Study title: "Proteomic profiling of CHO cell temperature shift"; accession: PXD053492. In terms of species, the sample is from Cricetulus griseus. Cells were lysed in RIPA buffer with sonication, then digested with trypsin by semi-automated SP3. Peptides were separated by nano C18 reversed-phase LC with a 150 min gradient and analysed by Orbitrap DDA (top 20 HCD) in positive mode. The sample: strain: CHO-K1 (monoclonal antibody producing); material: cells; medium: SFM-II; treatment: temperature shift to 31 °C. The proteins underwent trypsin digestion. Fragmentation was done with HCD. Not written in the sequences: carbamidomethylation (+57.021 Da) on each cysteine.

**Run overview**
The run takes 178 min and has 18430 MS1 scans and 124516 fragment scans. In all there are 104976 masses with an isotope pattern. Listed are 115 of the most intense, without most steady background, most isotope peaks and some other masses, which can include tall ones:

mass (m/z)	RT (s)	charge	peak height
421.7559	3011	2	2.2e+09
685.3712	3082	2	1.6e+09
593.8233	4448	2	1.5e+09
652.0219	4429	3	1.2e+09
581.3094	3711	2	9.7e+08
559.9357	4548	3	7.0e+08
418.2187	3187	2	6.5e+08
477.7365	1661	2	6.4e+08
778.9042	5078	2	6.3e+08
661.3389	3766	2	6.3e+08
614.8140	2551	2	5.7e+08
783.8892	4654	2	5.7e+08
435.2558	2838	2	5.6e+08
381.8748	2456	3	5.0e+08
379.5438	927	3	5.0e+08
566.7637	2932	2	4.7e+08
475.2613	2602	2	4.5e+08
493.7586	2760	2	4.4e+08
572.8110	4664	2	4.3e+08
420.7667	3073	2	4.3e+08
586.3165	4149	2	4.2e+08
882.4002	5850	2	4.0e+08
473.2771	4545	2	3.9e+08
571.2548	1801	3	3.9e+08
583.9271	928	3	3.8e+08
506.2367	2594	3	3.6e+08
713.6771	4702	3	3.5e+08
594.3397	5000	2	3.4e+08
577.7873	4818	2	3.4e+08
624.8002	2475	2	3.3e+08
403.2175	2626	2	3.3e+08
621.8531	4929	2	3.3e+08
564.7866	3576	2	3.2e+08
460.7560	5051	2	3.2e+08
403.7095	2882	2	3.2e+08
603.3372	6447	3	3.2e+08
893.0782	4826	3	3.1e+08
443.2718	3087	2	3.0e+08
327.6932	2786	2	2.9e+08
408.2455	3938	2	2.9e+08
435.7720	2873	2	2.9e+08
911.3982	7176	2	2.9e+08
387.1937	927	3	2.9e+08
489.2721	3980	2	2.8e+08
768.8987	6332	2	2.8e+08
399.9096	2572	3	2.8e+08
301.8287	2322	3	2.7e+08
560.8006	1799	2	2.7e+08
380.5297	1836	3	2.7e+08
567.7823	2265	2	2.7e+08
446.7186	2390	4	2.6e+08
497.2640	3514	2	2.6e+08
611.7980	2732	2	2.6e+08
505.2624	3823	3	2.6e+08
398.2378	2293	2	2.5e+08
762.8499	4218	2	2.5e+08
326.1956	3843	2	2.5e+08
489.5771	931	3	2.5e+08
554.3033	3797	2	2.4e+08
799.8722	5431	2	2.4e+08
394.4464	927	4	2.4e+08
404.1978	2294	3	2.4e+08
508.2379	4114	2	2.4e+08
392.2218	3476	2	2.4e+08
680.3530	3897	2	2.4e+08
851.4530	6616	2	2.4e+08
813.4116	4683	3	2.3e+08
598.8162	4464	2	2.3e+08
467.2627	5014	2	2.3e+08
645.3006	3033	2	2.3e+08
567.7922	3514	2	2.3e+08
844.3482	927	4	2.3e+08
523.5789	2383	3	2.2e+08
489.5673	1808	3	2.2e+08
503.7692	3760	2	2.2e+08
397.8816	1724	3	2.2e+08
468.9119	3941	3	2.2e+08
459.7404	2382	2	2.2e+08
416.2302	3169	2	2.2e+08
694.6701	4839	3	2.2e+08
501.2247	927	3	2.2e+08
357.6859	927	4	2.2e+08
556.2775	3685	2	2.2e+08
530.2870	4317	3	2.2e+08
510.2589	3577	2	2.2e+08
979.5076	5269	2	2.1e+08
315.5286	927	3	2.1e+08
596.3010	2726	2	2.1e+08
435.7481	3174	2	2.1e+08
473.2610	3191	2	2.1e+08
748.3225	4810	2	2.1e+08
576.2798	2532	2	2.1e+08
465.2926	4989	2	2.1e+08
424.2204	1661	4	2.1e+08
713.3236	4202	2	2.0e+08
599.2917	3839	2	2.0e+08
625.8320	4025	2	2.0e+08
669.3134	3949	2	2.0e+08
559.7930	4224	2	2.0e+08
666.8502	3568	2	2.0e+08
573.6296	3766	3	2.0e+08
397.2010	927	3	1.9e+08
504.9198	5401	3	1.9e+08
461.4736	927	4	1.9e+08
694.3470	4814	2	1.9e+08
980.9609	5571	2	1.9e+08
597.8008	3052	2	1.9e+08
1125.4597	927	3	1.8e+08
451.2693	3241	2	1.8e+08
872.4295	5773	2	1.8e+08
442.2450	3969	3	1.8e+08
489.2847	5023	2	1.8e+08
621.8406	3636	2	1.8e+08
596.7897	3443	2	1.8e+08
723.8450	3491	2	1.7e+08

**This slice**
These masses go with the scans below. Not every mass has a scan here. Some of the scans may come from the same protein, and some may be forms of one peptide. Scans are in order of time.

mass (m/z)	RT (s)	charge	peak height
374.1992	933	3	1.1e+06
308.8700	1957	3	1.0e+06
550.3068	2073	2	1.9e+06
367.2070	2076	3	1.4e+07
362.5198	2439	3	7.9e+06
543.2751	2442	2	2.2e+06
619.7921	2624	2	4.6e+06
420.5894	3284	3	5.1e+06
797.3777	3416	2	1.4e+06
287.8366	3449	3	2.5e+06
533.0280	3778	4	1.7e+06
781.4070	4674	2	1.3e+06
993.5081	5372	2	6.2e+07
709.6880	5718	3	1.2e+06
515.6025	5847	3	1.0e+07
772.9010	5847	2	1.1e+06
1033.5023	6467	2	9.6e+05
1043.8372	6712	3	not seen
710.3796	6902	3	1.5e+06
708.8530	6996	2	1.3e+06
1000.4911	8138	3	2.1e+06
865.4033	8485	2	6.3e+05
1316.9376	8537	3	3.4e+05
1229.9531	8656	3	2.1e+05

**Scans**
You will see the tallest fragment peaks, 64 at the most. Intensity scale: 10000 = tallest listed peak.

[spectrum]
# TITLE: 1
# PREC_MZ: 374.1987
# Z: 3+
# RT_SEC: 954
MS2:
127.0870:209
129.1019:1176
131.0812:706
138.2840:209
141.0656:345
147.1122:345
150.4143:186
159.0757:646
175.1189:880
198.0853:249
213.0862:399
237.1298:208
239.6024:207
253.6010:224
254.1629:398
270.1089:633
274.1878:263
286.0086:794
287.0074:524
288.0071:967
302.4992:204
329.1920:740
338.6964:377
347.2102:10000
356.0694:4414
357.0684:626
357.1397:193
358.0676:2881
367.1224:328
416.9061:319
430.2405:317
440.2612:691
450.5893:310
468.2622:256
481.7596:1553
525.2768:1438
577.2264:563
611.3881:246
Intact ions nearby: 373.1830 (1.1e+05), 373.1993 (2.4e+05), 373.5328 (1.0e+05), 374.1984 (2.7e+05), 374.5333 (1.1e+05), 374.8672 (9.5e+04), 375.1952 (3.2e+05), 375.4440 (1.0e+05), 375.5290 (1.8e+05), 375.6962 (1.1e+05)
Rank 1: ASGPDPRPPAR
Est. probability: 99%
From: BSD domain containing 1 (Bsdc1, G3H940)
Ion assignments: 175.1189 [y1+]; 440.2612 [y4+]; 347.2102 [y6++]; 481.7596 [y9++]; 525.2768 [y10++]; 159.0757 [b2+]; 338.6964 [y6-NH3++]; 141.0656 [b2-H2O+]; 198.0853 [b3-H2O+]; 131.0812 [a2+]; 213.0862 [PD internal]; 254.1629 [PR internal]; 270.1089 [GPD internal]; 357.1397 [SGPD internal]

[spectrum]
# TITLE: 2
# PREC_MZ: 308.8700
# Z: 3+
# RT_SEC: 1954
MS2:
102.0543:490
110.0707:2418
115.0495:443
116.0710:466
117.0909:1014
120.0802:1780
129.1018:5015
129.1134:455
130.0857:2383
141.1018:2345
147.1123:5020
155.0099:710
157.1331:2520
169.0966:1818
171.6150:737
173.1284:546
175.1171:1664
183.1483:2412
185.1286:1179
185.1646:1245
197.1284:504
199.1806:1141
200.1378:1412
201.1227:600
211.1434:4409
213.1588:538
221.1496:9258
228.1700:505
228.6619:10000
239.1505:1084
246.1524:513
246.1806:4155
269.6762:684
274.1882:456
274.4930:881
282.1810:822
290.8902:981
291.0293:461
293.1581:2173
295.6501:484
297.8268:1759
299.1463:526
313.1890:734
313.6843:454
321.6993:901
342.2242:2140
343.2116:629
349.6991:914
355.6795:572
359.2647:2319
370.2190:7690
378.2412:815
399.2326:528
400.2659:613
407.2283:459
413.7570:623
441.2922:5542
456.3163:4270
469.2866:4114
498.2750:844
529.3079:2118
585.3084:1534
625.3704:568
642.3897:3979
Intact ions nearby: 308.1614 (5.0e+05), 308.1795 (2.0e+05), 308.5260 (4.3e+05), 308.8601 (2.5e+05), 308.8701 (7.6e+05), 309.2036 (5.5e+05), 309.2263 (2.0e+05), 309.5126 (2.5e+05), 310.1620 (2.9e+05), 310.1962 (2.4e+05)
Rank 1: VRGGVPLVK
Est. probability: 99%
From: Eukaryotic translation initiation factor 3 subunit C (LOC100754077, A0A9J7FLA0)
Ion assignments: 147.1123 [y1+]; 246.1806 [y2+]; 359.2647 [y3+]; 456.3163 [y4+]; 228.6619 [y4++]; 370.2190 [b4+]; 469.2866 [b5+]; 129.1018 [y1-H2O+]; 130.0857 [y1-NH3+]; 228.1700 [y2-H2O+]; 239.1505 [b2-NH3+]; 120.0802 [b2-NH3++]; 342.2242 [a4+]; 441.2922 [a5+]; 129.1134 [imm(R)]
Likely co-fragmented peptide: PALLERPK, 3+, precursor 308.53. Ions: 169.0966 [b2+]; 282.1810 [b3+]; 400.2659 [y3+]; 529.3079 [y4+]; 642.3897 [y5+]

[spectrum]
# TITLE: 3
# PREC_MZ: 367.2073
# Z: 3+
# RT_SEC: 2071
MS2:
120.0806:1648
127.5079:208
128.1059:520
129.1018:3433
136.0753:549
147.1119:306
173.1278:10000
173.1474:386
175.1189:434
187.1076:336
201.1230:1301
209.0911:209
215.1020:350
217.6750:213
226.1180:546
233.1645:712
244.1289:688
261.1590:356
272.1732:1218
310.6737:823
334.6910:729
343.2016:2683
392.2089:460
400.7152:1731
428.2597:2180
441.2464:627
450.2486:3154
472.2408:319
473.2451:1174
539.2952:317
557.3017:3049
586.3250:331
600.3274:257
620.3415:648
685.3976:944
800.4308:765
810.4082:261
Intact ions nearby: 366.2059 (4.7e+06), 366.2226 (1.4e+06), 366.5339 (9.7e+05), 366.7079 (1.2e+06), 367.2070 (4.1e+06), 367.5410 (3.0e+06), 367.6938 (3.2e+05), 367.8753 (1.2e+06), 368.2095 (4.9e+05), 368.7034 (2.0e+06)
Rank 1: SIVDKEGVPR
Est. probability: 99%
From: Eukaryotic translation initiation factor 3 subunit C (LOC100754077, A0A9J7FLA0)
Ion assignments: 175.1189 [y1+]; 272.1732 [y2+]; 428.2597 [y4+]; 557.3017 [y5+]; 685.3976 [y6+]; 343.2016 [y6++]; 800.4308 [y7+]; 400.7152 [y7++]; 450.2486 [y8++]; 201.1230 [b2+]; 539.2952 [y5-H2O+]; 334.6910 [y6-NH3++]; 441.2464 [y8-H2O++]; 173.1278 [a2+]; 187.1076 [VD-CO internal]; 215.1020 [VD internal]; 244.1289 [DK internal]; 472.2408 [VDKE internal]

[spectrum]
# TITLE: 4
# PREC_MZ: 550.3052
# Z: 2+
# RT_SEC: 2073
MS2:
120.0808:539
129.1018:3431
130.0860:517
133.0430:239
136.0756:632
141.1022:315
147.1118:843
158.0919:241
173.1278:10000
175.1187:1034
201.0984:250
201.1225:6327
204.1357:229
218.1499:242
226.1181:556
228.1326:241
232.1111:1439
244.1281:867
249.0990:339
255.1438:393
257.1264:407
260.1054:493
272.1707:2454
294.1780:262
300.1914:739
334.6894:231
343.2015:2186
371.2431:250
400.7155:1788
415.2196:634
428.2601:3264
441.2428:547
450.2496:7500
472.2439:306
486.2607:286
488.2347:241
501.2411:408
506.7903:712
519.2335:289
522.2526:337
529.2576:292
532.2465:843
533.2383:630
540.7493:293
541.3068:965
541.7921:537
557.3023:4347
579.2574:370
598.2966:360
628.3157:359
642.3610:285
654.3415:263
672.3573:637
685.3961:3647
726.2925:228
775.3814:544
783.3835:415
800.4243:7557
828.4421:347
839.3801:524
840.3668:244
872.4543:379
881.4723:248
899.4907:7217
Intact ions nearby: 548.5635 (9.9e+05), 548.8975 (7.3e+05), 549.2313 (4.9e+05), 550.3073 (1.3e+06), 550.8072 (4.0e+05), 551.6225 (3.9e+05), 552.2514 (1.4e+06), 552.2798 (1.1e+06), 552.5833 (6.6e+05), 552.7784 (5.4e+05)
The same neutral mass as scan 3, at another charge and at about the same time. Recurring here: that scan's y2+, y4+, y5+, y6+, y6++, y7+, y7++ and y8++.
Rank 1: SIVDKEGVPR
Est. probability: 99%
From: Eukaryotic translation initiation factor 3 subunit C (LOC100754077, A0A9J7FLA0)
Ion assignments: 175.1187 [y1+]; 272.1707 [y2+]; 371.2431 [y3+]; 428.2601 [y4+]; 557.3023 [y5+]; 685.3961 [y6+]; 343.2015 [y6++]; 800.4243 [y7+]; 400.7155 [y7++]; 899.4907 [y8+]; 450.2496 [y8++]; 506.7903 [y9++]; 201.1225 [b2+]; 300.1914 [b3+]; 415.2196 [b4+]; 672.3573 [b6+]; 828.4421 [b8+]; 158.0919 [y1-NH3+]; 255.1438 [y2-NH3+]; 334.6894 [y6-NH3++]; 441.2428 [y8-H2O++]; 654.3415 [b6-H2O+]; 173.1278 [a2+]; 541.3068 [p-H2O++]; 541.7921 [p-NH3++]; 244.1281 [DK internal]

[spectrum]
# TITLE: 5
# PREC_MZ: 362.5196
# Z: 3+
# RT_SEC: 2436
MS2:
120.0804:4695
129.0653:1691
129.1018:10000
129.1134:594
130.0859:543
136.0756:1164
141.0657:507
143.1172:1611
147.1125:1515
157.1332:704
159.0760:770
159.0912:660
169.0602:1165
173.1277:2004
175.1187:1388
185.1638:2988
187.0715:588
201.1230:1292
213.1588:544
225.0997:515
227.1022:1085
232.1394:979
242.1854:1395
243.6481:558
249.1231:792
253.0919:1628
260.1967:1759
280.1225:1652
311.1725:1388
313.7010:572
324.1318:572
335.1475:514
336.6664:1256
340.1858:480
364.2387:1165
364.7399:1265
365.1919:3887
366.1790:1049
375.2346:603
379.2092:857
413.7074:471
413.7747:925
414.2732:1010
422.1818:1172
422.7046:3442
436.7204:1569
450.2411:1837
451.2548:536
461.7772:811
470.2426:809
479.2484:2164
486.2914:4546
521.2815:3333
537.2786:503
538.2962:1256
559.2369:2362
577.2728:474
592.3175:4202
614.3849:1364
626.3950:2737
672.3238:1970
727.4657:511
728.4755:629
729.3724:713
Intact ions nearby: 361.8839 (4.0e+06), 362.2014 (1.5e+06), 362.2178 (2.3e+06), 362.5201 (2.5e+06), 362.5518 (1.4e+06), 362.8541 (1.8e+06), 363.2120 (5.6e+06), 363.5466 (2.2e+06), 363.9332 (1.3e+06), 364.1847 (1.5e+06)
Rank 1: GAIDHAAAFGR
Est. probability: 99%
From: Glyoxalase domain-containing protein 4 (Glod4, G3HTG9)
Ion assignments: 175.1187 [y1+]; 232.1394 [y2+]; 379.2092 [y3+]; 450.2411 [y4+]; 521.2815 [y5+]; 592.3175 [y6+]; 729.3724 [y7+]; 365.1919 [y7++]; 422.7046 [y8++]; 479.2484 [y9++]; 129.0653 [b2+]; 470.2426 [y9-H2O++]; 120.0804 [imm(F)]; 129.1134 [imm(R)]

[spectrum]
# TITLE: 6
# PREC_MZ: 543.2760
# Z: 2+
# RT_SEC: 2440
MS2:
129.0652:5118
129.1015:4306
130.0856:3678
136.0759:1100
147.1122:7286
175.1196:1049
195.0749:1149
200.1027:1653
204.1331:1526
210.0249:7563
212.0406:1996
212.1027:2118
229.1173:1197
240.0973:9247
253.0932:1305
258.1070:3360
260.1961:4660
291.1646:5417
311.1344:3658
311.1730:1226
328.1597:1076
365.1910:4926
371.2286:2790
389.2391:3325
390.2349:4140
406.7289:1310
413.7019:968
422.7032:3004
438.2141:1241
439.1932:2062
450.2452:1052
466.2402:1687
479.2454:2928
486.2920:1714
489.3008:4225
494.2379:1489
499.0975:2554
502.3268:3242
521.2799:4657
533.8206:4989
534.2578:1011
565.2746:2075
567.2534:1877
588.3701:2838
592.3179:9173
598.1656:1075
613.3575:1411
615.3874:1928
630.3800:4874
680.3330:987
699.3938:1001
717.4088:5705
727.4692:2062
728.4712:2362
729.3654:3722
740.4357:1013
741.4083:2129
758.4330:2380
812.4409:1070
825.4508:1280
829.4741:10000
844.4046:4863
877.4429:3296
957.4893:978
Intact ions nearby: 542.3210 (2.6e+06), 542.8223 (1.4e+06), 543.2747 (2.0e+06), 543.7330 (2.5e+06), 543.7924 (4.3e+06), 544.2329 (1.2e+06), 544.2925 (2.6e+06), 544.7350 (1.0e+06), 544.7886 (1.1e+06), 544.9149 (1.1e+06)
The same neutral mass as scan 5, at another charge and at about the same time. Recurring here: that scan's y1+, y4+, y5+, y6+, y7+, y7++, y8++ and y9++.
Rank 1: GAIDHAAAFGR
Est. probability: 99%
From: Glyoxalase domain-containing protein 4 (Glod4, G3HTG9)
Ion assignments: 175.1196 [y1+]; 450.2452 [y4+]; 521.2799 [y5+]; 592.3179 [y6+]; 729.3654 [y7+]; 365.1910 [y7++]; 844.4046 [y8+]; 422.7032 [y8++]; 957.4893 [y9+]; 479.2454 [y9++]; 129.0652 [b2+]; 494.2379 [b5+]; 565.2746 [b6+]; 413.7019 [y8-H2O++]; 466.2402 [a5+]
Likely co-fragmented peptide: EQAQQIELK, 2+, precursor 543.79. Ions: 147.1122 [y1+]; 258.1070 [b2+]; 260.1961 [y2+]; 389.2391 [y3+]; 630.3800 [y5+]; 758.4330 [y6+]; 829.4741 [y7+]

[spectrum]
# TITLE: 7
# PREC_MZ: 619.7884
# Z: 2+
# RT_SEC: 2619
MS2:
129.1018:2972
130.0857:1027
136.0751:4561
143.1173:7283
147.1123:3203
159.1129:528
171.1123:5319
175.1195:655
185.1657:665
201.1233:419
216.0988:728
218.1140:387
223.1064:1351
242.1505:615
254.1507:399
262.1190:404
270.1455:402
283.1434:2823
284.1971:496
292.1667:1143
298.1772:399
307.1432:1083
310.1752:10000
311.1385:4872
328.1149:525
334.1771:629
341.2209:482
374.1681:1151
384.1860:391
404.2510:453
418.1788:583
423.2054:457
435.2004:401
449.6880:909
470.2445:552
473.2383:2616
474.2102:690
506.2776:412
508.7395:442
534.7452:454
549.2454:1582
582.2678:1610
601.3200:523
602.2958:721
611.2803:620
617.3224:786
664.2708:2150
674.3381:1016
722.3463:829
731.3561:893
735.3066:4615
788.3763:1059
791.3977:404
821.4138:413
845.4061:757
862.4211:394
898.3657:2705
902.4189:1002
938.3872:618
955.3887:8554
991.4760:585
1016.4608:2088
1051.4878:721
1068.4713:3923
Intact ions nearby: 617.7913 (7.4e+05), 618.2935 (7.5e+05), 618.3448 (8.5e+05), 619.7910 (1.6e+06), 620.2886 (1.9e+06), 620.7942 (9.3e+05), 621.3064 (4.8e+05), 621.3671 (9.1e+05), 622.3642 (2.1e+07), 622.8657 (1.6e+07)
Rank 1: AVLGYADNQCK
Est. probability: 90%
From: Glyoxalase domain-containing protein 4 (Glod4, G3HTG9)
Ion assignments: 147.1123 [y1+]; 307.1432 [y2+]; 435.2004 [y3+]; 549.2454 [y4+]; 664.2708 [y5+]; 735.3066 [y6+]; 898.3657 [y7+]; 449.6880 [y7++]; 955.3887 [y8+]; 1068.4713 [y9+]; 534.7452 [y9++]; 171.1123 [b2+]; 284.1971 [b3+]; 341.2209 [b4+]; 129.1018 [y1-H2O+]; 130.0857 [y1-NH3+]; 418.1788 [y3-NH3+]; 143.1173 [a2+]; 611.2803 [p-NH3++]; 334.1771 [LGY internal]; 136.0751 [imm(Y)]

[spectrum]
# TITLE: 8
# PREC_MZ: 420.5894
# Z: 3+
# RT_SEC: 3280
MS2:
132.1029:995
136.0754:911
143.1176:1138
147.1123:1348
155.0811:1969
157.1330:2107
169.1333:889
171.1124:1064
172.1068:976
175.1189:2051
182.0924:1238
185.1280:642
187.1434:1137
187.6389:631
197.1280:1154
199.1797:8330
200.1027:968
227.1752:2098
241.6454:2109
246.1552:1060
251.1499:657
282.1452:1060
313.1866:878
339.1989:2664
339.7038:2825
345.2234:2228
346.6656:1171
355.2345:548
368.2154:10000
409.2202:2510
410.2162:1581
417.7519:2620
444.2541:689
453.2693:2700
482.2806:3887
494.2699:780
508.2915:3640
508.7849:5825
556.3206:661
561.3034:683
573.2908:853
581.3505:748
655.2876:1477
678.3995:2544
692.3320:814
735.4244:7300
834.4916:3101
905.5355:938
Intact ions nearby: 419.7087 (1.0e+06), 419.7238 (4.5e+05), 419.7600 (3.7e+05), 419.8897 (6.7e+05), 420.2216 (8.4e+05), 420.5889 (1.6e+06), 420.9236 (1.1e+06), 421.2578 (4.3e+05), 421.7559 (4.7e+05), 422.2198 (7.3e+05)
Rank 1: LLQAVGPVHVAR
Est. probability: 99%
From: 26S proteasome non-ATPase regulatory subunit 5 (Psmd5, A0A8C2LA61)
Ion assignments: 175.1189 [y1+]; 246.1552 [y2+]; 345.2234 [y3+]; 482.2806 [y4+]; 241.6454 [y4++]; 581.3505 [y5+]; 678.3995 [y6+]; 339.7038 [y6++]; 735.4244 [y7+]; 368.2154 [y7++]; 834.4916 [y8+]; 417.7519 [y8++]; 905.5355 [y9+]; 453.2693 [y9++]; 227.1752 [b2+]; 355.2345 [b3+]; 508.7849 [y10-NH3++]; 199.1797 [a2+]; 143.1176 [AV-CO internal]; 155.0811 [GP internal]; 169.1333 [PV-CO internal]; 171.1124 [AV internal]; 172.1068 [QA-CO internal]; 197.1280 [PV internal]; 200.1027 [QA internal]; 313.1866 [LQA internal]

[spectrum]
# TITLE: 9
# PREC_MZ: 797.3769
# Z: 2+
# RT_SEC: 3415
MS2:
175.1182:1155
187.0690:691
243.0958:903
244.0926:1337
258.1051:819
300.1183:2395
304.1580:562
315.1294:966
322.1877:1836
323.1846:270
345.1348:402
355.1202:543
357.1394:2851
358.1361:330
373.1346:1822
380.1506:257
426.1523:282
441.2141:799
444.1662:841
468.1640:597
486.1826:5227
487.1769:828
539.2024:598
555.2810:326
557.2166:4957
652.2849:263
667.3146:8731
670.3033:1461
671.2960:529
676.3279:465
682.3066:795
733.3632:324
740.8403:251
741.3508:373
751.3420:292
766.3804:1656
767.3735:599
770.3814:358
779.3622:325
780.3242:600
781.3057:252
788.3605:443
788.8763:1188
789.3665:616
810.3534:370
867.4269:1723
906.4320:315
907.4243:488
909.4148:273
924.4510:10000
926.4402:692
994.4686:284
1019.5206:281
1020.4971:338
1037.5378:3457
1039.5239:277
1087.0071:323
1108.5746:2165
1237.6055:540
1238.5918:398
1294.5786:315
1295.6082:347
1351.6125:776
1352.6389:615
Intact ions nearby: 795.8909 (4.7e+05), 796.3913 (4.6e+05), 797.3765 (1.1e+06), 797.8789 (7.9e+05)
Rank 1: (ac)-AEGGEALGTVPEHER
Est. probability: 99%
From: Exocyst complex component (Exoc6, A0A9J7FPU6)
Ion assignments: 175.1182 [y1+]; 304.1580 [y2+]; 441.2141 [y3+]; 667.3146 [y5+]; 766.3804 [y6+]; 867.4269 [y7+]; 924.4510 [y8+]; 1037.5378 [y9+]; 1108.5746 [y10+]; 1237.6055 [y11+]; 676.3279 [y13++]; 740.8403 [y14++]; 243.0958 [b2+]; 300.1183 [b3+]; 357.1394 [b4+]; 486.1826 [b5+]; 557.2166 [b6+]; 670.3033 [b7+]; 906.4320 [y8-H2O+]; 907.4243 [y8-NH3+]; 1019.5206 [y9-H2O+]; 1020.4971 [y9-NH3+]; 468.1640 [b5-H2O+]; 539.2024 [b6-H2O+]; 652.2849 [b7-H2O+]; 810.3534 [b9-H2O+]; 909.4148 [b10-H2O+]; 788.3605 [p-H2O++]; 788.8763 [p-NH3++]; 187.0690 [EG internal]; 244.0926 [EGG internal]; 258.1051 [GEA internal]; 315.1294 [GGEA internal]; 373.1346 [EGGE internal]

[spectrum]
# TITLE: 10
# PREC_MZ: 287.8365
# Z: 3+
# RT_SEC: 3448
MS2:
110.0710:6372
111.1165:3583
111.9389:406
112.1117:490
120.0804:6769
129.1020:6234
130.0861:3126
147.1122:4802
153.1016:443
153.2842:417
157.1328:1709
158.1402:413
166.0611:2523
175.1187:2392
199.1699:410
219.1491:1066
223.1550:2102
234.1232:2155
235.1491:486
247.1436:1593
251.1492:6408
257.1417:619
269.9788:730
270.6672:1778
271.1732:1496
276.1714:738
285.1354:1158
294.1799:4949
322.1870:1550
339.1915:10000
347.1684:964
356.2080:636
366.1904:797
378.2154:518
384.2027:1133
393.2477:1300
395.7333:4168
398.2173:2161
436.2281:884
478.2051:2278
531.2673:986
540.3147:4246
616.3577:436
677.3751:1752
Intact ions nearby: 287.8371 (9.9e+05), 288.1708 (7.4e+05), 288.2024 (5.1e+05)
Rank 1: ALHFVFK
Est. probability: 99%
From: Glyoxalase domain-containing protein 4 (Glod4, G3HTG9)
Ion assignments: 147.1122 [y1+]; 294.1799 [y2+]; 393.2477 [y3+]; 540.3147 [y4+]; 677.3751 [y5+]; 339.1915 [y5++]; 395.7333 [y6++]; 322.1870 [b3+]; 129.1020 [y1-H2O+]; 130.0861 [y1-NH3+]; 276.1714 [y2-H2O+]; 157.1328 [a2+]; 219.1491 [FV-CO internal]; 223.1550 [LH-CO internal]; 247.1436 [FV internal]; 251.1492 [LH internal]; 285.1354 [HF internal]; 384.2027 [HFV internal]; 398.2173 [LHF internal]; 531.2673 [HFVF internal]; 110.0710 [imm(H)]; 120.0804 [imm(F)]

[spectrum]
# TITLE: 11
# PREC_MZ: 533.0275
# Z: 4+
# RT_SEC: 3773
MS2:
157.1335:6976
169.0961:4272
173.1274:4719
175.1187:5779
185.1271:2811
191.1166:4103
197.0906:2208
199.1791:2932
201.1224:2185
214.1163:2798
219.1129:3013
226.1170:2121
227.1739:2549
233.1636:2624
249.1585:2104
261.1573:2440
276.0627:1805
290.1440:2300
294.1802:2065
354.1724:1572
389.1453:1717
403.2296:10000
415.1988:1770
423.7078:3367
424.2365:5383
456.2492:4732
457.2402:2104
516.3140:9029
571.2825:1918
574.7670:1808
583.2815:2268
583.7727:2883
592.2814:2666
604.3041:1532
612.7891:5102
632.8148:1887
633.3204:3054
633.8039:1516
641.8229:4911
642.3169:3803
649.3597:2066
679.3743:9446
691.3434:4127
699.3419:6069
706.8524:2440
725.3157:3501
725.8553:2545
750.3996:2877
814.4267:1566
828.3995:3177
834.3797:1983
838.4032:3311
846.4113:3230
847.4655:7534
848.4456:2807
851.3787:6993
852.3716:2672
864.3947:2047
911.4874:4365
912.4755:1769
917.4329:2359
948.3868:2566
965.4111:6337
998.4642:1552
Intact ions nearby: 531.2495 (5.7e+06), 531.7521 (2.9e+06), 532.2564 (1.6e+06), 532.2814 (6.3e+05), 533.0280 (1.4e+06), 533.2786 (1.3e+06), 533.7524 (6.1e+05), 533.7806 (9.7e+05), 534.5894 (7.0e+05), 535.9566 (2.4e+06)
Rank 1: QKNDDKTPQGAVPAYLLDR
Est. probability: 90%
From: Ribosome biogenesis protein NSA2 homolog (Nsa2, A0A3L7I5Q8)
Ion assignments: 175.1187 [y1+]; 290.1440 [y2+]; 403.2296 [y3+]; 516.3140 [y4+]; 679.3743 [y5+]; 847.4655 [y7+]; 424.2365 [y7++]; 592.2814 [b11++]; 641.8229 [b12++]; 354.1724 [b3-NH3+]; 583.2815 [b11-H2O++]; 583.7727 [b11-NH3++]; 632.8148 [b12-H2O++]; 911.4874 [b17-H2O++]

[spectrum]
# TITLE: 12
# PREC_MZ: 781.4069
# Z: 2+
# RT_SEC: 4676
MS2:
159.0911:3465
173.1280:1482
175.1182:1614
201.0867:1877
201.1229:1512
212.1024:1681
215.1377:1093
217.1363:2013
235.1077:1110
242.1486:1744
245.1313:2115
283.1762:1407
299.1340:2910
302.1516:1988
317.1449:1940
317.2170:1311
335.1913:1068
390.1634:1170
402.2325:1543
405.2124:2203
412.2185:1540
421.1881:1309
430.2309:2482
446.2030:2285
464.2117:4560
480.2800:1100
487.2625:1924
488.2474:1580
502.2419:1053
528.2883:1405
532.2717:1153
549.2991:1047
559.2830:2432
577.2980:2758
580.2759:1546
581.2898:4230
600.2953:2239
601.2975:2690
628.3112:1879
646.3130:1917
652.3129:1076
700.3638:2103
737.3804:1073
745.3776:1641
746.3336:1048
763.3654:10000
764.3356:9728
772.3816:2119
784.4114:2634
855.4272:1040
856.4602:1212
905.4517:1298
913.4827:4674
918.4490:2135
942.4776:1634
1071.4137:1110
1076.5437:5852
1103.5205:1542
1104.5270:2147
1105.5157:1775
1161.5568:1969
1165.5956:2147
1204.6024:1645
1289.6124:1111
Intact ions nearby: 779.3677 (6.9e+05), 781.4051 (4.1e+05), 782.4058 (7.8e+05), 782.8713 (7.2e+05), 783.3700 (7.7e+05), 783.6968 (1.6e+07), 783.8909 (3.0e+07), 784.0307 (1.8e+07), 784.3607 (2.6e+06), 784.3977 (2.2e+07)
Rank 1: LMLQYGGVVNPSQR
Est. probability: 99%
From: Solute carrier family 25 member 32 (SLC25A32, Q6IZB5)
Ion assignments: 175.1182 [y1+]; 487.2625 [y4+]; 601.2975 [y5+]; 700.3638 [y6+]; 856.4602 [y8+]; 913.4827 [y9+]; 1076.5437 [y10+]; 1204.6024 [y11+]; 245.1313 [b2+]; 217.1363 [a2+]

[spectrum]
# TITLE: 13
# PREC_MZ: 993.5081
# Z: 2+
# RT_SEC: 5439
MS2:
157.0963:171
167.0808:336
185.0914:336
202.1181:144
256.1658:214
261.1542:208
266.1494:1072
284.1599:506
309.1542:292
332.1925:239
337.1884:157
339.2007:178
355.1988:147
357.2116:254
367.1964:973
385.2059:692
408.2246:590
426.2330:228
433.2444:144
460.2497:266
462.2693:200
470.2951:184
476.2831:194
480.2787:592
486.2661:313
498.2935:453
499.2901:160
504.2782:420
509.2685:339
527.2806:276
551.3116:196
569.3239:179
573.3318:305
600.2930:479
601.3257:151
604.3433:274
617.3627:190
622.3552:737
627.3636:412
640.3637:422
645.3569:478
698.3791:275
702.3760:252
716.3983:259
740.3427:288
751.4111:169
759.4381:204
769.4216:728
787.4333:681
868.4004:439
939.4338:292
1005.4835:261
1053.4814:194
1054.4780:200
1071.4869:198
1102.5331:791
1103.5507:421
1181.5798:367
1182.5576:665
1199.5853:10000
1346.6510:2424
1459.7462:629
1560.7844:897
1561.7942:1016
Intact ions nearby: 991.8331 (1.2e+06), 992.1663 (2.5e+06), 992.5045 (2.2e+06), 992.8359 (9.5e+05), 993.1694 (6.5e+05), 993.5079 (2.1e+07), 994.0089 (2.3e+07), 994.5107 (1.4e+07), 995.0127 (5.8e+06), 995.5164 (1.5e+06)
Rank 1: unassigned

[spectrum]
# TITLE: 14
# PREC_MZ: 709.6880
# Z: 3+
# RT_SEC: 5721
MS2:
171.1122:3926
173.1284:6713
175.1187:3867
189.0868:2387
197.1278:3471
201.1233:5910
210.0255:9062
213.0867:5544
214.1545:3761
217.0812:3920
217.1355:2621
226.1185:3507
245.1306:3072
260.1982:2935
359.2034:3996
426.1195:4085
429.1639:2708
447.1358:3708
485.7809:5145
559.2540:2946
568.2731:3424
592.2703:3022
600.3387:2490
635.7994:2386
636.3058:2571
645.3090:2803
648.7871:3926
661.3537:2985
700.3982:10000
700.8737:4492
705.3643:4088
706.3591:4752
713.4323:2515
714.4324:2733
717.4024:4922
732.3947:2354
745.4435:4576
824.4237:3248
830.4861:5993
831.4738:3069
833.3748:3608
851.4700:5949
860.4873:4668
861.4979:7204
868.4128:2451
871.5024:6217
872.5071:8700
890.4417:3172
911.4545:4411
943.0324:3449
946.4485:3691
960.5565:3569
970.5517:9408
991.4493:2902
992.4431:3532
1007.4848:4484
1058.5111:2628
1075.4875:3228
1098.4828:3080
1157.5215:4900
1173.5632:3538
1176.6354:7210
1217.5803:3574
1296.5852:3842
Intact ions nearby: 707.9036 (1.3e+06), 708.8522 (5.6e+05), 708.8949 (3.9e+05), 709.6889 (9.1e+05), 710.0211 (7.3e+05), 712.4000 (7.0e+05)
Rank 1: QLHPQLLPTDDYLDCLGK with an M+1 precursor
Est. probability: 70%
From: Glypican-1 (I79_005296, G3H4T5), if the peptide is right
Ion assignments: 592.2703 [y5+]; 705.3643 [y6+]; 868.4128 [y7+]; 1098.4828 [y9+]; 1296.5852 [y11+]; 648.7871 [y11++]; 717.4024 [b6+]; 359.2034 [b6++]; 830.4861 [b7+]; 214.1545 [a2+]

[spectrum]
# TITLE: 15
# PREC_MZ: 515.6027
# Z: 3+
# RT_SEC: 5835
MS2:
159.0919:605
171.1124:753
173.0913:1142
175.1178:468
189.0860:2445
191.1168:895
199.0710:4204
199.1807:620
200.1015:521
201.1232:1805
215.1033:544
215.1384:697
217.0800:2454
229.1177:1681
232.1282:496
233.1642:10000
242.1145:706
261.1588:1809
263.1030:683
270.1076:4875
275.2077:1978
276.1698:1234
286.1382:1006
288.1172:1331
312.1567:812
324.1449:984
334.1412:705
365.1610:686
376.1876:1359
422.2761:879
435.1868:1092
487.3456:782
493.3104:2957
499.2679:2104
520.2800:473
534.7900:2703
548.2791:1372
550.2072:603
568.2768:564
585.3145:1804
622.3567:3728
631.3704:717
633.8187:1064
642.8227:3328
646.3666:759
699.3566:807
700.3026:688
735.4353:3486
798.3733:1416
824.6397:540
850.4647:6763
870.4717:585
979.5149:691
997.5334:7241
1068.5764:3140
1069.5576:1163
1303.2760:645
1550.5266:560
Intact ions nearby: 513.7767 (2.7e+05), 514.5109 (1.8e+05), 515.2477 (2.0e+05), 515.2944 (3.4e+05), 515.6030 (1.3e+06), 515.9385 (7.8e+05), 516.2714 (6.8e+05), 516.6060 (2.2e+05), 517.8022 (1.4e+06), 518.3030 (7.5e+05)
Rank 1: FLDTAFDLEAFKK
Est. probability: 99%
From: 2-oxoglutarate dehydrogenase complex component E1 (H671_1g1694, A0A061IPE2)
Ion assignments: 275.2077 [y2+]; 422.2761 [y3+]; 493.3104 [y4+]; 622.3567 [y5+]; 735.4353 [y6+]; 850.4647 [y7+]; 997.5334 [y8+]; 499.2679 [y8++]; 1068.5764 [y9+]; 534.7900 [y9++]; 585.3145 [y10++]; 642.8227 [y11++]; 699.3566 [y12++]; 261.1588 [b2+]; 376.1876 [b3+]; 548.2791 [b5+]; 979.5149 [y8-H2O+]; 633.8187 [y11-H2O++]; 233.1642 [a2+]; 520.2800 [a5+]; 173.0913 [TA internal]; 189.0860 [DT-CO internal]; 199.0710 [DT-H2O internal]; 201.1232 [LD-CO internal]; 217.0800 [DT internal]; 229.1177 [LD internal]; 263.1030 [FD internal]; 270.1076 [DTA-H2O internal]; 276.1698 [FK internal]; 288.1172 [DTA internal]; 334.1412 [AFD internal]; 435.1868 [DTAF internal]

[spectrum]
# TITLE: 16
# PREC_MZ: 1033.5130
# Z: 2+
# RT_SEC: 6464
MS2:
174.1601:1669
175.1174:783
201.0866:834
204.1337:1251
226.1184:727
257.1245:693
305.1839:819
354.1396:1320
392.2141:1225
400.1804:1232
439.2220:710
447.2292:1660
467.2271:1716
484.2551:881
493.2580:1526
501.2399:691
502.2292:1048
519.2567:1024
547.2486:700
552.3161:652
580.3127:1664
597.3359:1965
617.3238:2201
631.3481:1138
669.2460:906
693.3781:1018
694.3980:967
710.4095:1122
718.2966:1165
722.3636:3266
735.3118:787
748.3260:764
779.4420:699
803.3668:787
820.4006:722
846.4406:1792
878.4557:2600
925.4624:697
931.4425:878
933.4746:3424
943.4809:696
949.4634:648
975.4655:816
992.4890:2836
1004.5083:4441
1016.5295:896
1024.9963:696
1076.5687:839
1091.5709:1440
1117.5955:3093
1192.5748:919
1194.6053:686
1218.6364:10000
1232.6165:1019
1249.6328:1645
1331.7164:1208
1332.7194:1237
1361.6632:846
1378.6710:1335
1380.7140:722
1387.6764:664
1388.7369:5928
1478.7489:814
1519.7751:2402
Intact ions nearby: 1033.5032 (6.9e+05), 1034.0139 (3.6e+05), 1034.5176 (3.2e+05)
Rank 1: LGNDFMGITLASSQAISNAR
Est. probability: 99%
From: Glyoxalase domain-containing protein 4 (Glod4, G3HTG9)
Ion assignments: 175.1174 [y1+]; 447.2292 [y4+]; 631.3481 [y6+]; 846.4406 [y8+]; 933.4746 [y9+]; 1004.5083 [y10+]; 1117.5955 [y11+]; 1218.6364 [y12+]; 1331.7164 [y13+]; 1388.7369 [y14+]; 1519.7751 [y15+]; 400.1804 [b4+]; 547.2486 [b5+]; 735.3118 [b7+]; 718.2966 [b7-NH3+]; 931.4425 [b9-H2O+]; 519.2567 [a5+]; 1024.9963 [p-NH3++]; 1332.7194 [y13+ M+1]

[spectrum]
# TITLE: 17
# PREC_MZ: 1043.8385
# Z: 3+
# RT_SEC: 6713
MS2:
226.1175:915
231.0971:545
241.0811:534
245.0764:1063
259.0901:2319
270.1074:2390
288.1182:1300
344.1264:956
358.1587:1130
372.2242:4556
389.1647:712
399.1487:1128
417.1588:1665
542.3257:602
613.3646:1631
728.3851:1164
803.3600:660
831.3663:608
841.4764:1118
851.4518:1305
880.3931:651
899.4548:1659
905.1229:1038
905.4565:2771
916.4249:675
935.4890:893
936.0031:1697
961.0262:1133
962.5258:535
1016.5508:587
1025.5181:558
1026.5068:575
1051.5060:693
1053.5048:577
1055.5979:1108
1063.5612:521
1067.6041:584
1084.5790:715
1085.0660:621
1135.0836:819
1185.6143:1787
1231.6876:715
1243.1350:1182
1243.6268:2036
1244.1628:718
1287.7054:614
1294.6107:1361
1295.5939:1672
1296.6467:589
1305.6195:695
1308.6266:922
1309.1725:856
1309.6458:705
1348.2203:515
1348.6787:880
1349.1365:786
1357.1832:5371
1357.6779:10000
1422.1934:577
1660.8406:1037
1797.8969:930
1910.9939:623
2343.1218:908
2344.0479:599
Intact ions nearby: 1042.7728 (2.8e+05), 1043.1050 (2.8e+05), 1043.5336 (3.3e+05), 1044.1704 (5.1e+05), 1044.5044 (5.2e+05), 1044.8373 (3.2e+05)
Rank 1: GTEEPMDTTSAVIHSENFQTLLDAGLPQK
Est. probability: 99%
From: Heterogeneous nuclear ribonucleoprotein Q (H671_4g13231, A0A061I130)
Ion assignments: 372.2242 [y3+]; 542.3257 [y5+]; 613.3646 [y6+]; 728.3851 [y7+]; 841.4764 [y8+]; 1055.5979 [y10+]; 1660.8406 [y15+]; 1797.8969 [y16+]; 899.4548 [y16++]; 1910.9939 [y17+]; 1084.5790 [y20++]; 1135.0836 [y21++]; 1185.6143 [y22++]; 1243.1350 [y23++]; 1308.6266 [y24++]; 1357.1832 [y25++]; 288.1182 [b3+]; 417.1588 [b4+]; 1294.6107 [b24++]; 1348.6787 [y25-NH3++]; 270.1074 [b3-H2O+]; 399.1487 [b4-H2O+]; 389.1647 [a4+]; 226.1175 [PQ internal]; 231.0971 [TE internal]; 241.0811 [EE-H2O internal]; 259.0901 [EE internal]; 344.1264 [PMD internal]; 1243.6268 [y23++ M+1]; 1357.6779 [y25++ M+1]

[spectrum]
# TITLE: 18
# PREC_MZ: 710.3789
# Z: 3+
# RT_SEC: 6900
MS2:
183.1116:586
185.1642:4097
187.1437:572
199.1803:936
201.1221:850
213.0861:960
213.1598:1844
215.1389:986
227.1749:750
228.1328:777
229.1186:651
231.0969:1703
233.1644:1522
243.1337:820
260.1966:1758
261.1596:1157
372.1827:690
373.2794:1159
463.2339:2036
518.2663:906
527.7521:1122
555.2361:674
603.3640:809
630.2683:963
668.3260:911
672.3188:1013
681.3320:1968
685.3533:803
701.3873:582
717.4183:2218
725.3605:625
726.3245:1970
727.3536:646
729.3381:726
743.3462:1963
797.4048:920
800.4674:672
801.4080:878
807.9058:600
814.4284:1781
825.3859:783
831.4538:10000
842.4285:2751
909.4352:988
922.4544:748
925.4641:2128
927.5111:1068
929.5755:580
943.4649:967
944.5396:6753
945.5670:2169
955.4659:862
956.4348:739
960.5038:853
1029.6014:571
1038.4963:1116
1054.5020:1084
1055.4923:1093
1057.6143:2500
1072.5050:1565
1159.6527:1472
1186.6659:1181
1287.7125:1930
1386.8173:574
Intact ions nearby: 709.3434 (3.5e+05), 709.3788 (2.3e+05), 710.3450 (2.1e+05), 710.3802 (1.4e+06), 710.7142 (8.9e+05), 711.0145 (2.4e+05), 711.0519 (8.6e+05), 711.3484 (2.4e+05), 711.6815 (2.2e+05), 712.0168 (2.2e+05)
Rank 1: IVENSEAVTEILNNTELLK
Est. probability: 99%
From: 26S proteasome non-ATPase regulatory subunit 5 (Psmd5, A0A8C2LA61)
Ion assignments: 260.1966 [y2+]; 373.2794 [y3+]; 187.1437 [y3++]; 603.3640 [y5+]; 717.4183 [y6+]; 831.4538 [y7+]; 944.5396 [y8+]; 1057.6143 [y9+]; 1186.6659 [y10+]; 1287.7125 [y11+]; 213.1598 [b2+]; 672.3188 [b6+]; 743.3462 [b7+]; 842.4285 [b8+]; 943.4649 [b9+]; 1072.5050 [b10+]; 814.4284 [y7-NH3+]; 927.5111 [y8-NH3+]; 726.3245 [b7-NH3+]; 825.3859 [b8-NH3+]; 925.4641 [b9-H2O+]; 1054.5020 [b10-H2O+]; 1055.4923 [b10-NH3+]; 185.1642 [a2+]; 183.1116 [VT-H2O internal]; 199.1803 [IL-CO internal]; 201.1221 [VT internal]; 213.0861 [TE-H2O internal]; 215.1389 [EI-CO internal]; 227.1749 [IL internal]; 228.1328 [LN internal]; 229.1186 [VE internal]; 231.0969 [TE internal]; 243.1337 [EI internal]

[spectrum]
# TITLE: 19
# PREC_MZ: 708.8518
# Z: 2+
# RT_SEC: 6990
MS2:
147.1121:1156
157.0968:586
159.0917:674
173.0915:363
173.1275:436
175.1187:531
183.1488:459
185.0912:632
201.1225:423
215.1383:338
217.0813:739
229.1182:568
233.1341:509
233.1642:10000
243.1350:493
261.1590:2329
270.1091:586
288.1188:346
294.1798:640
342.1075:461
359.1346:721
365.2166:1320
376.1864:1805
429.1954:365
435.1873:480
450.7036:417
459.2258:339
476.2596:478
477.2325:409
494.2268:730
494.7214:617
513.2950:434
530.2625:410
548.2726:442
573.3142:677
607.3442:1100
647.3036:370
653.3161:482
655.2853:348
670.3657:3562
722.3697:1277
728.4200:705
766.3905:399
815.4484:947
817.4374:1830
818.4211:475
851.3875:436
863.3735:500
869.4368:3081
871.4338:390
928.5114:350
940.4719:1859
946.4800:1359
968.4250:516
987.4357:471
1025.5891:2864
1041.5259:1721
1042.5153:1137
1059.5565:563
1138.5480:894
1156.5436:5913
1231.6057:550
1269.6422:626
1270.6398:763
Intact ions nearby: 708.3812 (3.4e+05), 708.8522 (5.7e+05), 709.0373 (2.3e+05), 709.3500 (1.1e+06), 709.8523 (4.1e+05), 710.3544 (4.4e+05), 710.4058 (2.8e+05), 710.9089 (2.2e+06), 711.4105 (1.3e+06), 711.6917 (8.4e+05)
Compared with scan 15, this peptide measures about 128.10 Da lighter. The peaks in common include scan 15's b2+, b3+ and b5+. Shifted by that mass: that scan's y2+ to 147.1121 (y1+ here), y3+ to 294.1798 (y2+ here), y4+ to 365.2166 (y3+ here), y6+ to 607.3442 (y5+ here), y7+ to 722.3697 (y6+ here).
Rank 1: FLDTAFDLEAFK
Est. probability: 99%
From: 2-oxoglutarate dehydrogenase complex component E1 (H671_1g1694, A0A061IPE2)
Ion assignments: 147.1121 [y1+]; 294.1798 [y2+]; 365.2166 [y3+]; 607.3442 [y5+]; 722.3697 [y6+]; 869.4368 [y7+]; 940.4719 [y8+]; 1041.5259 [y9+]; 1156.5436 [y10+]; 1269.6422 [y11+]; 261.1590 [b2+]; 376.1864 [b3+]; 477.2325 [b4+]; 548.2726 [b5+]; 1138.5480 [y10-H2O+]; 459.2258 [b4-H2O+]; 530.2625 [b5-H2O+]; 233.1642 [a2+]; 173.0915 [TA internal]; 201.1225 [LD-CO internal]; 215.1383 [LE-CO internal]; 217.0813 [DT internal]; 229.1182 [LD internal]; 243.1350 [LE internal]; 270.1091 [DTA-H2O internal]; 288.1188 [DTA internal]; 429.1954 [DLEA internal]; 435.1873 [DTAF internal]; 1270.6398 [y11+ M+1]
Likely co-fragmented peptide: WGDIEFPPPFGR, 2+, precursor 709.35. Ions: 175.1187 [y1+]; 359.1346 [b3+]; 476.2596 [y4+]; 573.3142 [y5+]; 670.3657 [y6+]; 817.4374 [y7+]; 946.4800 [y8+]; 1059.5565 [y9+]; 1231.6057 [y11+]

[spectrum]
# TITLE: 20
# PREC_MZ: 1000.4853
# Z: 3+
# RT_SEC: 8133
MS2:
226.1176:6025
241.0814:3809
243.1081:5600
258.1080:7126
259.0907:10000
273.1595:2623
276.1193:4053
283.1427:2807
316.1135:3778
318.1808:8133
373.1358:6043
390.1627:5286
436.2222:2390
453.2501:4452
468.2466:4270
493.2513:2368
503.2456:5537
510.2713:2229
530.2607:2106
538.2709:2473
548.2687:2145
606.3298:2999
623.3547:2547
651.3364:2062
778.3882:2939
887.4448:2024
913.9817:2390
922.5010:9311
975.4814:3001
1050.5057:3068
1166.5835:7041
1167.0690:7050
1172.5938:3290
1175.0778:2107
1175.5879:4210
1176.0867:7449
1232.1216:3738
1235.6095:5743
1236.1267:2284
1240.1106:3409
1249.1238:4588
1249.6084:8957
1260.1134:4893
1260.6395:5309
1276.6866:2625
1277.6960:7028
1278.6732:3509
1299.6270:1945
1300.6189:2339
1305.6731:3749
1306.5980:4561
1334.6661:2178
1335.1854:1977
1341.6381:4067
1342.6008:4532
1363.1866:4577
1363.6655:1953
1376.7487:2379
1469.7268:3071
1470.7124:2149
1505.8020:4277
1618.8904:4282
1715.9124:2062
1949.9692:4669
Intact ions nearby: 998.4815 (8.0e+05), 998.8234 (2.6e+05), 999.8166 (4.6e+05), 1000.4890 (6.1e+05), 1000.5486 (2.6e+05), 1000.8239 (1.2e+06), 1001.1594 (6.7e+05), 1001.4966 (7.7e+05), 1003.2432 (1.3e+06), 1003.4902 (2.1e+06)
Rank 1: LGFYGLDESDLDKVFHLPTTTFIGGQE
Est. probability: 90%
From: 2-oxoglutarate dehydrogenase complex component E1 (H671_1g1694, A0A061IPE2)
Ion assignments: 276.1193 [y2+]; 390.1627 [y4+]; 503.2456 [y5+]; 1050.5057 [y10+]; 1175.0778 [y21++]; 1260.1134 [y23++]; 1341.6381 [y24++]; 318.1808 [b3+]; 538.2709 [b5+]; 1949.9692 [b17+]; 975.4814 [b17++]; 1175.5879 [b21++]; 1249.1238 [b22++]; 1305.6731 [b23++]; 258.1080 [y2-H2O+]; 259.0907 [y2-NH3+]; 316.1135 [y3-NH3+]; 373.1358 [y4-NH3+]; 1166.5835 [b21-H2O++]; 1167.0690 [b21-NH3++]; 1240.1106 [b22-H2O++]; 510.2713 [a5+]; 243.1081 [GGQ internal]; 548.2687 [PTTTF internal]; 1176.0867 [b21++ M+1]

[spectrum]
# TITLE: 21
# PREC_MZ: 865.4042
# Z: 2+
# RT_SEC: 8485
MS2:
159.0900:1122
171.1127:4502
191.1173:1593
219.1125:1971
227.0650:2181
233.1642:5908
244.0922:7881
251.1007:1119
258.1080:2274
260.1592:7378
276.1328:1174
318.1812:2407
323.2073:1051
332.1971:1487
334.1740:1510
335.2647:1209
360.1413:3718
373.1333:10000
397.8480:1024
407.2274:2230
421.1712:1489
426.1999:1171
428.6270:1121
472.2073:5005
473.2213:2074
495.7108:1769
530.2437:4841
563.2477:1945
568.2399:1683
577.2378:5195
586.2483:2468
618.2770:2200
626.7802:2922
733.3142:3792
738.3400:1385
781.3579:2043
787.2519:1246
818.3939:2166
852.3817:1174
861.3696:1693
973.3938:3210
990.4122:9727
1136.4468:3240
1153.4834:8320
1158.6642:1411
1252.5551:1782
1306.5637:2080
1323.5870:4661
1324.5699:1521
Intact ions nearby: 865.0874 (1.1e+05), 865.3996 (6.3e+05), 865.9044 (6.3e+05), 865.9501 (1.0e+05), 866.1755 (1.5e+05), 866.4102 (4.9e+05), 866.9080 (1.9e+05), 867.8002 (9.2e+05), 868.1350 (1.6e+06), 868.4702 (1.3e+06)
Rank 1: no reliable match

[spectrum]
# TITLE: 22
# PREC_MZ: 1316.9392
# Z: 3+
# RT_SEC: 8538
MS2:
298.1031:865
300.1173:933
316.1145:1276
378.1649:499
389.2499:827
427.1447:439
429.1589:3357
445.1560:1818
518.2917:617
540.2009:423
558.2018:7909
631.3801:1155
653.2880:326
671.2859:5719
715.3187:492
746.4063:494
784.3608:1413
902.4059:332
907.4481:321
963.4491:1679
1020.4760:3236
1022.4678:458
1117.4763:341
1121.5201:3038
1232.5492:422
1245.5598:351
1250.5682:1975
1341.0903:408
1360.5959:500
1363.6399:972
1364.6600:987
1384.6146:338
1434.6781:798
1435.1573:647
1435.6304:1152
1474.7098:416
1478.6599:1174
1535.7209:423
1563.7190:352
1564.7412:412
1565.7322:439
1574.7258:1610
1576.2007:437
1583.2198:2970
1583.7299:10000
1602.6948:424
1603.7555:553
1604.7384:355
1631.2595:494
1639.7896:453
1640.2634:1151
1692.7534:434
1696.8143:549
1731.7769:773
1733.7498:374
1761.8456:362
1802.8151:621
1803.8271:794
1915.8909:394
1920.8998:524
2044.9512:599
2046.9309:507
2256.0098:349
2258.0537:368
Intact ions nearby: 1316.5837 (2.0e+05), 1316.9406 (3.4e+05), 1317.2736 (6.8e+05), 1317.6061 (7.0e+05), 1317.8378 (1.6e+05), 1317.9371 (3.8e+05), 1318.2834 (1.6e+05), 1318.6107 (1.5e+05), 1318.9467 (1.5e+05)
Rank 1: (ac)-AEGEELLPLSTSGGDSWEKDLEEALETGGCDLETLR
Est. probability: 99%
From: TBC1 domain family member 23 (Tbc1d23, A0A061I9M9)
Ion assignments: 389.2499 [y3+]; 518.2917 [y4+]; 631.3801 [y5+]; 746.4063 [y6+]; 963.4491 [y8+]; 1020.4760 [y9+]; 1121.5201 [y10+]; 1250.5682 [y11+]; 1363.6399 [y12+]; 1434.6781 [y13+]; 1563.7190 [y14+]; 1692.7534 [y15+]; 1920.8998 [y17+]; 1583.2198 [y29++]; 1639.7896 [y30++]; 300.1173 [b3+]; 429.1589 [b4+]; 558.2018 [b5+]; 671.2859 [b6+]; 784.3608 [b7+]; 1232.5492 [y11-H2O+]; 1574.7258 [y29-NH3++]; 1631.2595 [y30-NH3++]; 540.2009 [b5-H2O+]; 653.2880 [b6-H2O+]; 298.1031 [EGE-H2O internal]; 316.1145 [EGE internal]; 445.1560 [EGEE internal]; 1583.7299 [y29++ M+1]

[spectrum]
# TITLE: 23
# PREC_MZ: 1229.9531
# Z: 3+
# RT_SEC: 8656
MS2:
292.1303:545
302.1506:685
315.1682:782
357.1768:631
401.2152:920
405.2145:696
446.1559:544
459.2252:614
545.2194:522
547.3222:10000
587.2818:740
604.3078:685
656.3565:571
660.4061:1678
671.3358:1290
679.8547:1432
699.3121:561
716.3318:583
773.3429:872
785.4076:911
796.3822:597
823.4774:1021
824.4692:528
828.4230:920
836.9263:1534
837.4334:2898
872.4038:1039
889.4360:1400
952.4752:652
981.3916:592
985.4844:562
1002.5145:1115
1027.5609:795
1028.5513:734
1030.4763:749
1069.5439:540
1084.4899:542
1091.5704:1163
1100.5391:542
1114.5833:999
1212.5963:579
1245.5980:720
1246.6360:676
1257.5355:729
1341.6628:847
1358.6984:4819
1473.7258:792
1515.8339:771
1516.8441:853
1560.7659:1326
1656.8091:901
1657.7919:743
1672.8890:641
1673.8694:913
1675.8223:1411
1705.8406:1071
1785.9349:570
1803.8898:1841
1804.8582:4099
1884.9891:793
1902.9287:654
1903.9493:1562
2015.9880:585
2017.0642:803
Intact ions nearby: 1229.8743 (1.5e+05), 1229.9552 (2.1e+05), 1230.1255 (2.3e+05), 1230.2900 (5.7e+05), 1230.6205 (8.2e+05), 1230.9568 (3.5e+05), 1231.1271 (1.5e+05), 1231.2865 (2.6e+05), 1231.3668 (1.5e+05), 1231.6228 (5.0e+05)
Rank 1: QYLAQEGVIDQISNIIVGADSDPFSGFYLPGFVK
Est. probability: 99%
From: 26S proteasome non-ATPase regulatory subunit 5 (Psmd5, A0A8C2LA61)
Ion assignments: 547.3222 [y5+]; 660.4061 [y6+]; 823.4774 [y7+]; 1027.5609 [y9+]; 1114.5833 [y10+]; 679.8547 [y12++]; 1473.7258 [y13+]; 1560.7659 [y14+]; 1675.8223 [y15+]; 1803.8898 [y17+]; 1902.9287 [y18+]; 2015.9880 [y19+]; 292.1303 [b2+]; 405.2145 [b3+]; 604.3078 [b5+]; 889.4360 [b8+]; 1002.5145 [b9+]; 1245.5980 [b11+]; 1358.6984 [b12+]; 1785.9349 [b16+]; 1884.9891 [b17+]; 671.3358 [y12-NH3++]; 1657.7919 [y15-H2O+]; 459.2252 [b4-NH3+]; 587.2818 [b5-NH3+]; 716.3318 [b6-NH3+]; 773.3429 [b7-NH3+]; 872.4038 [b8-NH3+]; 985.4844 [b9-NH3+]; 1100.5391 [b10-NH3+]; 1341.6628 [b12-NH3+]; 302.1506 [PGF internal]; 315.1682 [ISN internal]; 357.1768 [IDQ internal]; 401.2152 [PGFV internal]; 699.3121 [PFSGFY internal]

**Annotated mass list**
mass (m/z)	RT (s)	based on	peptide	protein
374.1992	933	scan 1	ASGPDPRPPAR	Bsdc1
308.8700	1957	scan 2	VRGGVPLVK	Eukaryotic translation initiation factor 3 subunit C (A0A9J7FLA0)
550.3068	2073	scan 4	SIVDKEGVPR	Eukaryotic translation initiation factor 3 subunit C (A0A9J7FLA0)
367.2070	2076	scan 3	SIVDKEGVPR	Eukaryotic translation initiation factor 3 subunit C (A0A9J7FLA0)
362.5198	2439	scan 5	GAIDHAAAFGR	Glod4
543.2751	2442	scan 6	GAIDHAAAFGR	Glod4
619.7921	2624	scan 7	AVLGYADNQCK	Glod4
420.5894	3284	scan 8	LLQAVGPVHVAR	Psmd5
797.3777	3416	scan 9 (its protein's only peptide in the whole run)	(ac)-AEGGEALGTVPEHER	Exoc6 (rests on one peptide)
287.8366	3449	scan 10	ALHFVFK	Glod4
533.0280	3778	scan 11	QKNDDKTPQGAVPAYLLDR	Nsa2
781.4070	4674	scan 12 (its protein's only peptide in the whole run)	LMLQYGGVVNPSQR	SLC25A32 (rests on one peptide)
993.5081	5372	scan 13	unknown	-
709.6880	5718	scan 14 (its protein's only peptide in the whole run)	QLHPQLLPTDDYLDCLGK with an M+1 precursor (uncertain)	Glypican-1 (G3H4T5), if the peptide is right (rests on one peptide)
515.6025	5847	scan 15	FLDTAFDLEAFKK	2-oxoglutarate dehydrogenase complex component E1 (A0A061IPE2)
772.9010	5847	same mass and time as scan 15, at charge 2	FLDTAFDLEAFKK	2-oxoglutarate dehydrogenase complex component E1 (A0A061IPE2)
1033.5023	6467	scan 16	LGNDFMGITLASSQAISNAR	Glod4
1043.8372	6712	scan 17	GTEEPMDTTSAVIHSENFQTLLDAGLPQK	Heterogeneous nuclear ribonucleoprotein Q (A0A061I130)
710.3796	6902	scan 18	IVENSEAVTEILNNTELLK	Psmd5
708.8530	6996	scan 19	FLDTAFDLEAFK	2-oxoglutarate dehydrogenase complex component E1 (A0A061IPE2)
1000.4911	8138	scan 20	LGFYGLDESDLDKVFHLPTTTFIGGQE	2-oxoglutarate dehydrogenase complex component E1 (A0A061IPE2)
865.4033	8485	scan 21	unknown	-
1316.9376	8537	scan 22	(ac)-AEGEELLPLSTSGGDSWEKDLEEALETGGCDLETLR	Tbc1d23
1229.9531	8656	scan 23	QYLAQEGVIDQISNIIVGADSDPFSGFYLPGFVK	Psmd5

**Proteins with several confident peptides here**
- Scans 2, 3 and 4: 2 peptides of Eukaryotic translation initiation factor 3 subunit C (LOC100754077, A0A9J7FLA0). These scans cover residues 95-104 and 307-315 of its 916 residues.
- Scans 5, 6, 7, 10 and 16: 4 peptides of Glyoxalase domain-containing protein 4 (Glod4, G3HTG9). These scans cover residues 6-12, 82-101, 173-183 and 191-201 of its 298 residues.
- Scans 8, 18 and 23: 3 peptides of 26S proteasome non-ATPase regulatory subunit 5 (Psmd5, A0A8C2LA61). These scans cover residues 71-82, 110-128 and 242-275 of its 504 residues.
- Scans 15, 19 and 20: 3 peptides of 2-oxoglutarate dehydrogenase complex component E1 (H671_1g1694, A0A061IPE2). These scans cover residues 201-227 and 1038-1050 of its 1052 residues.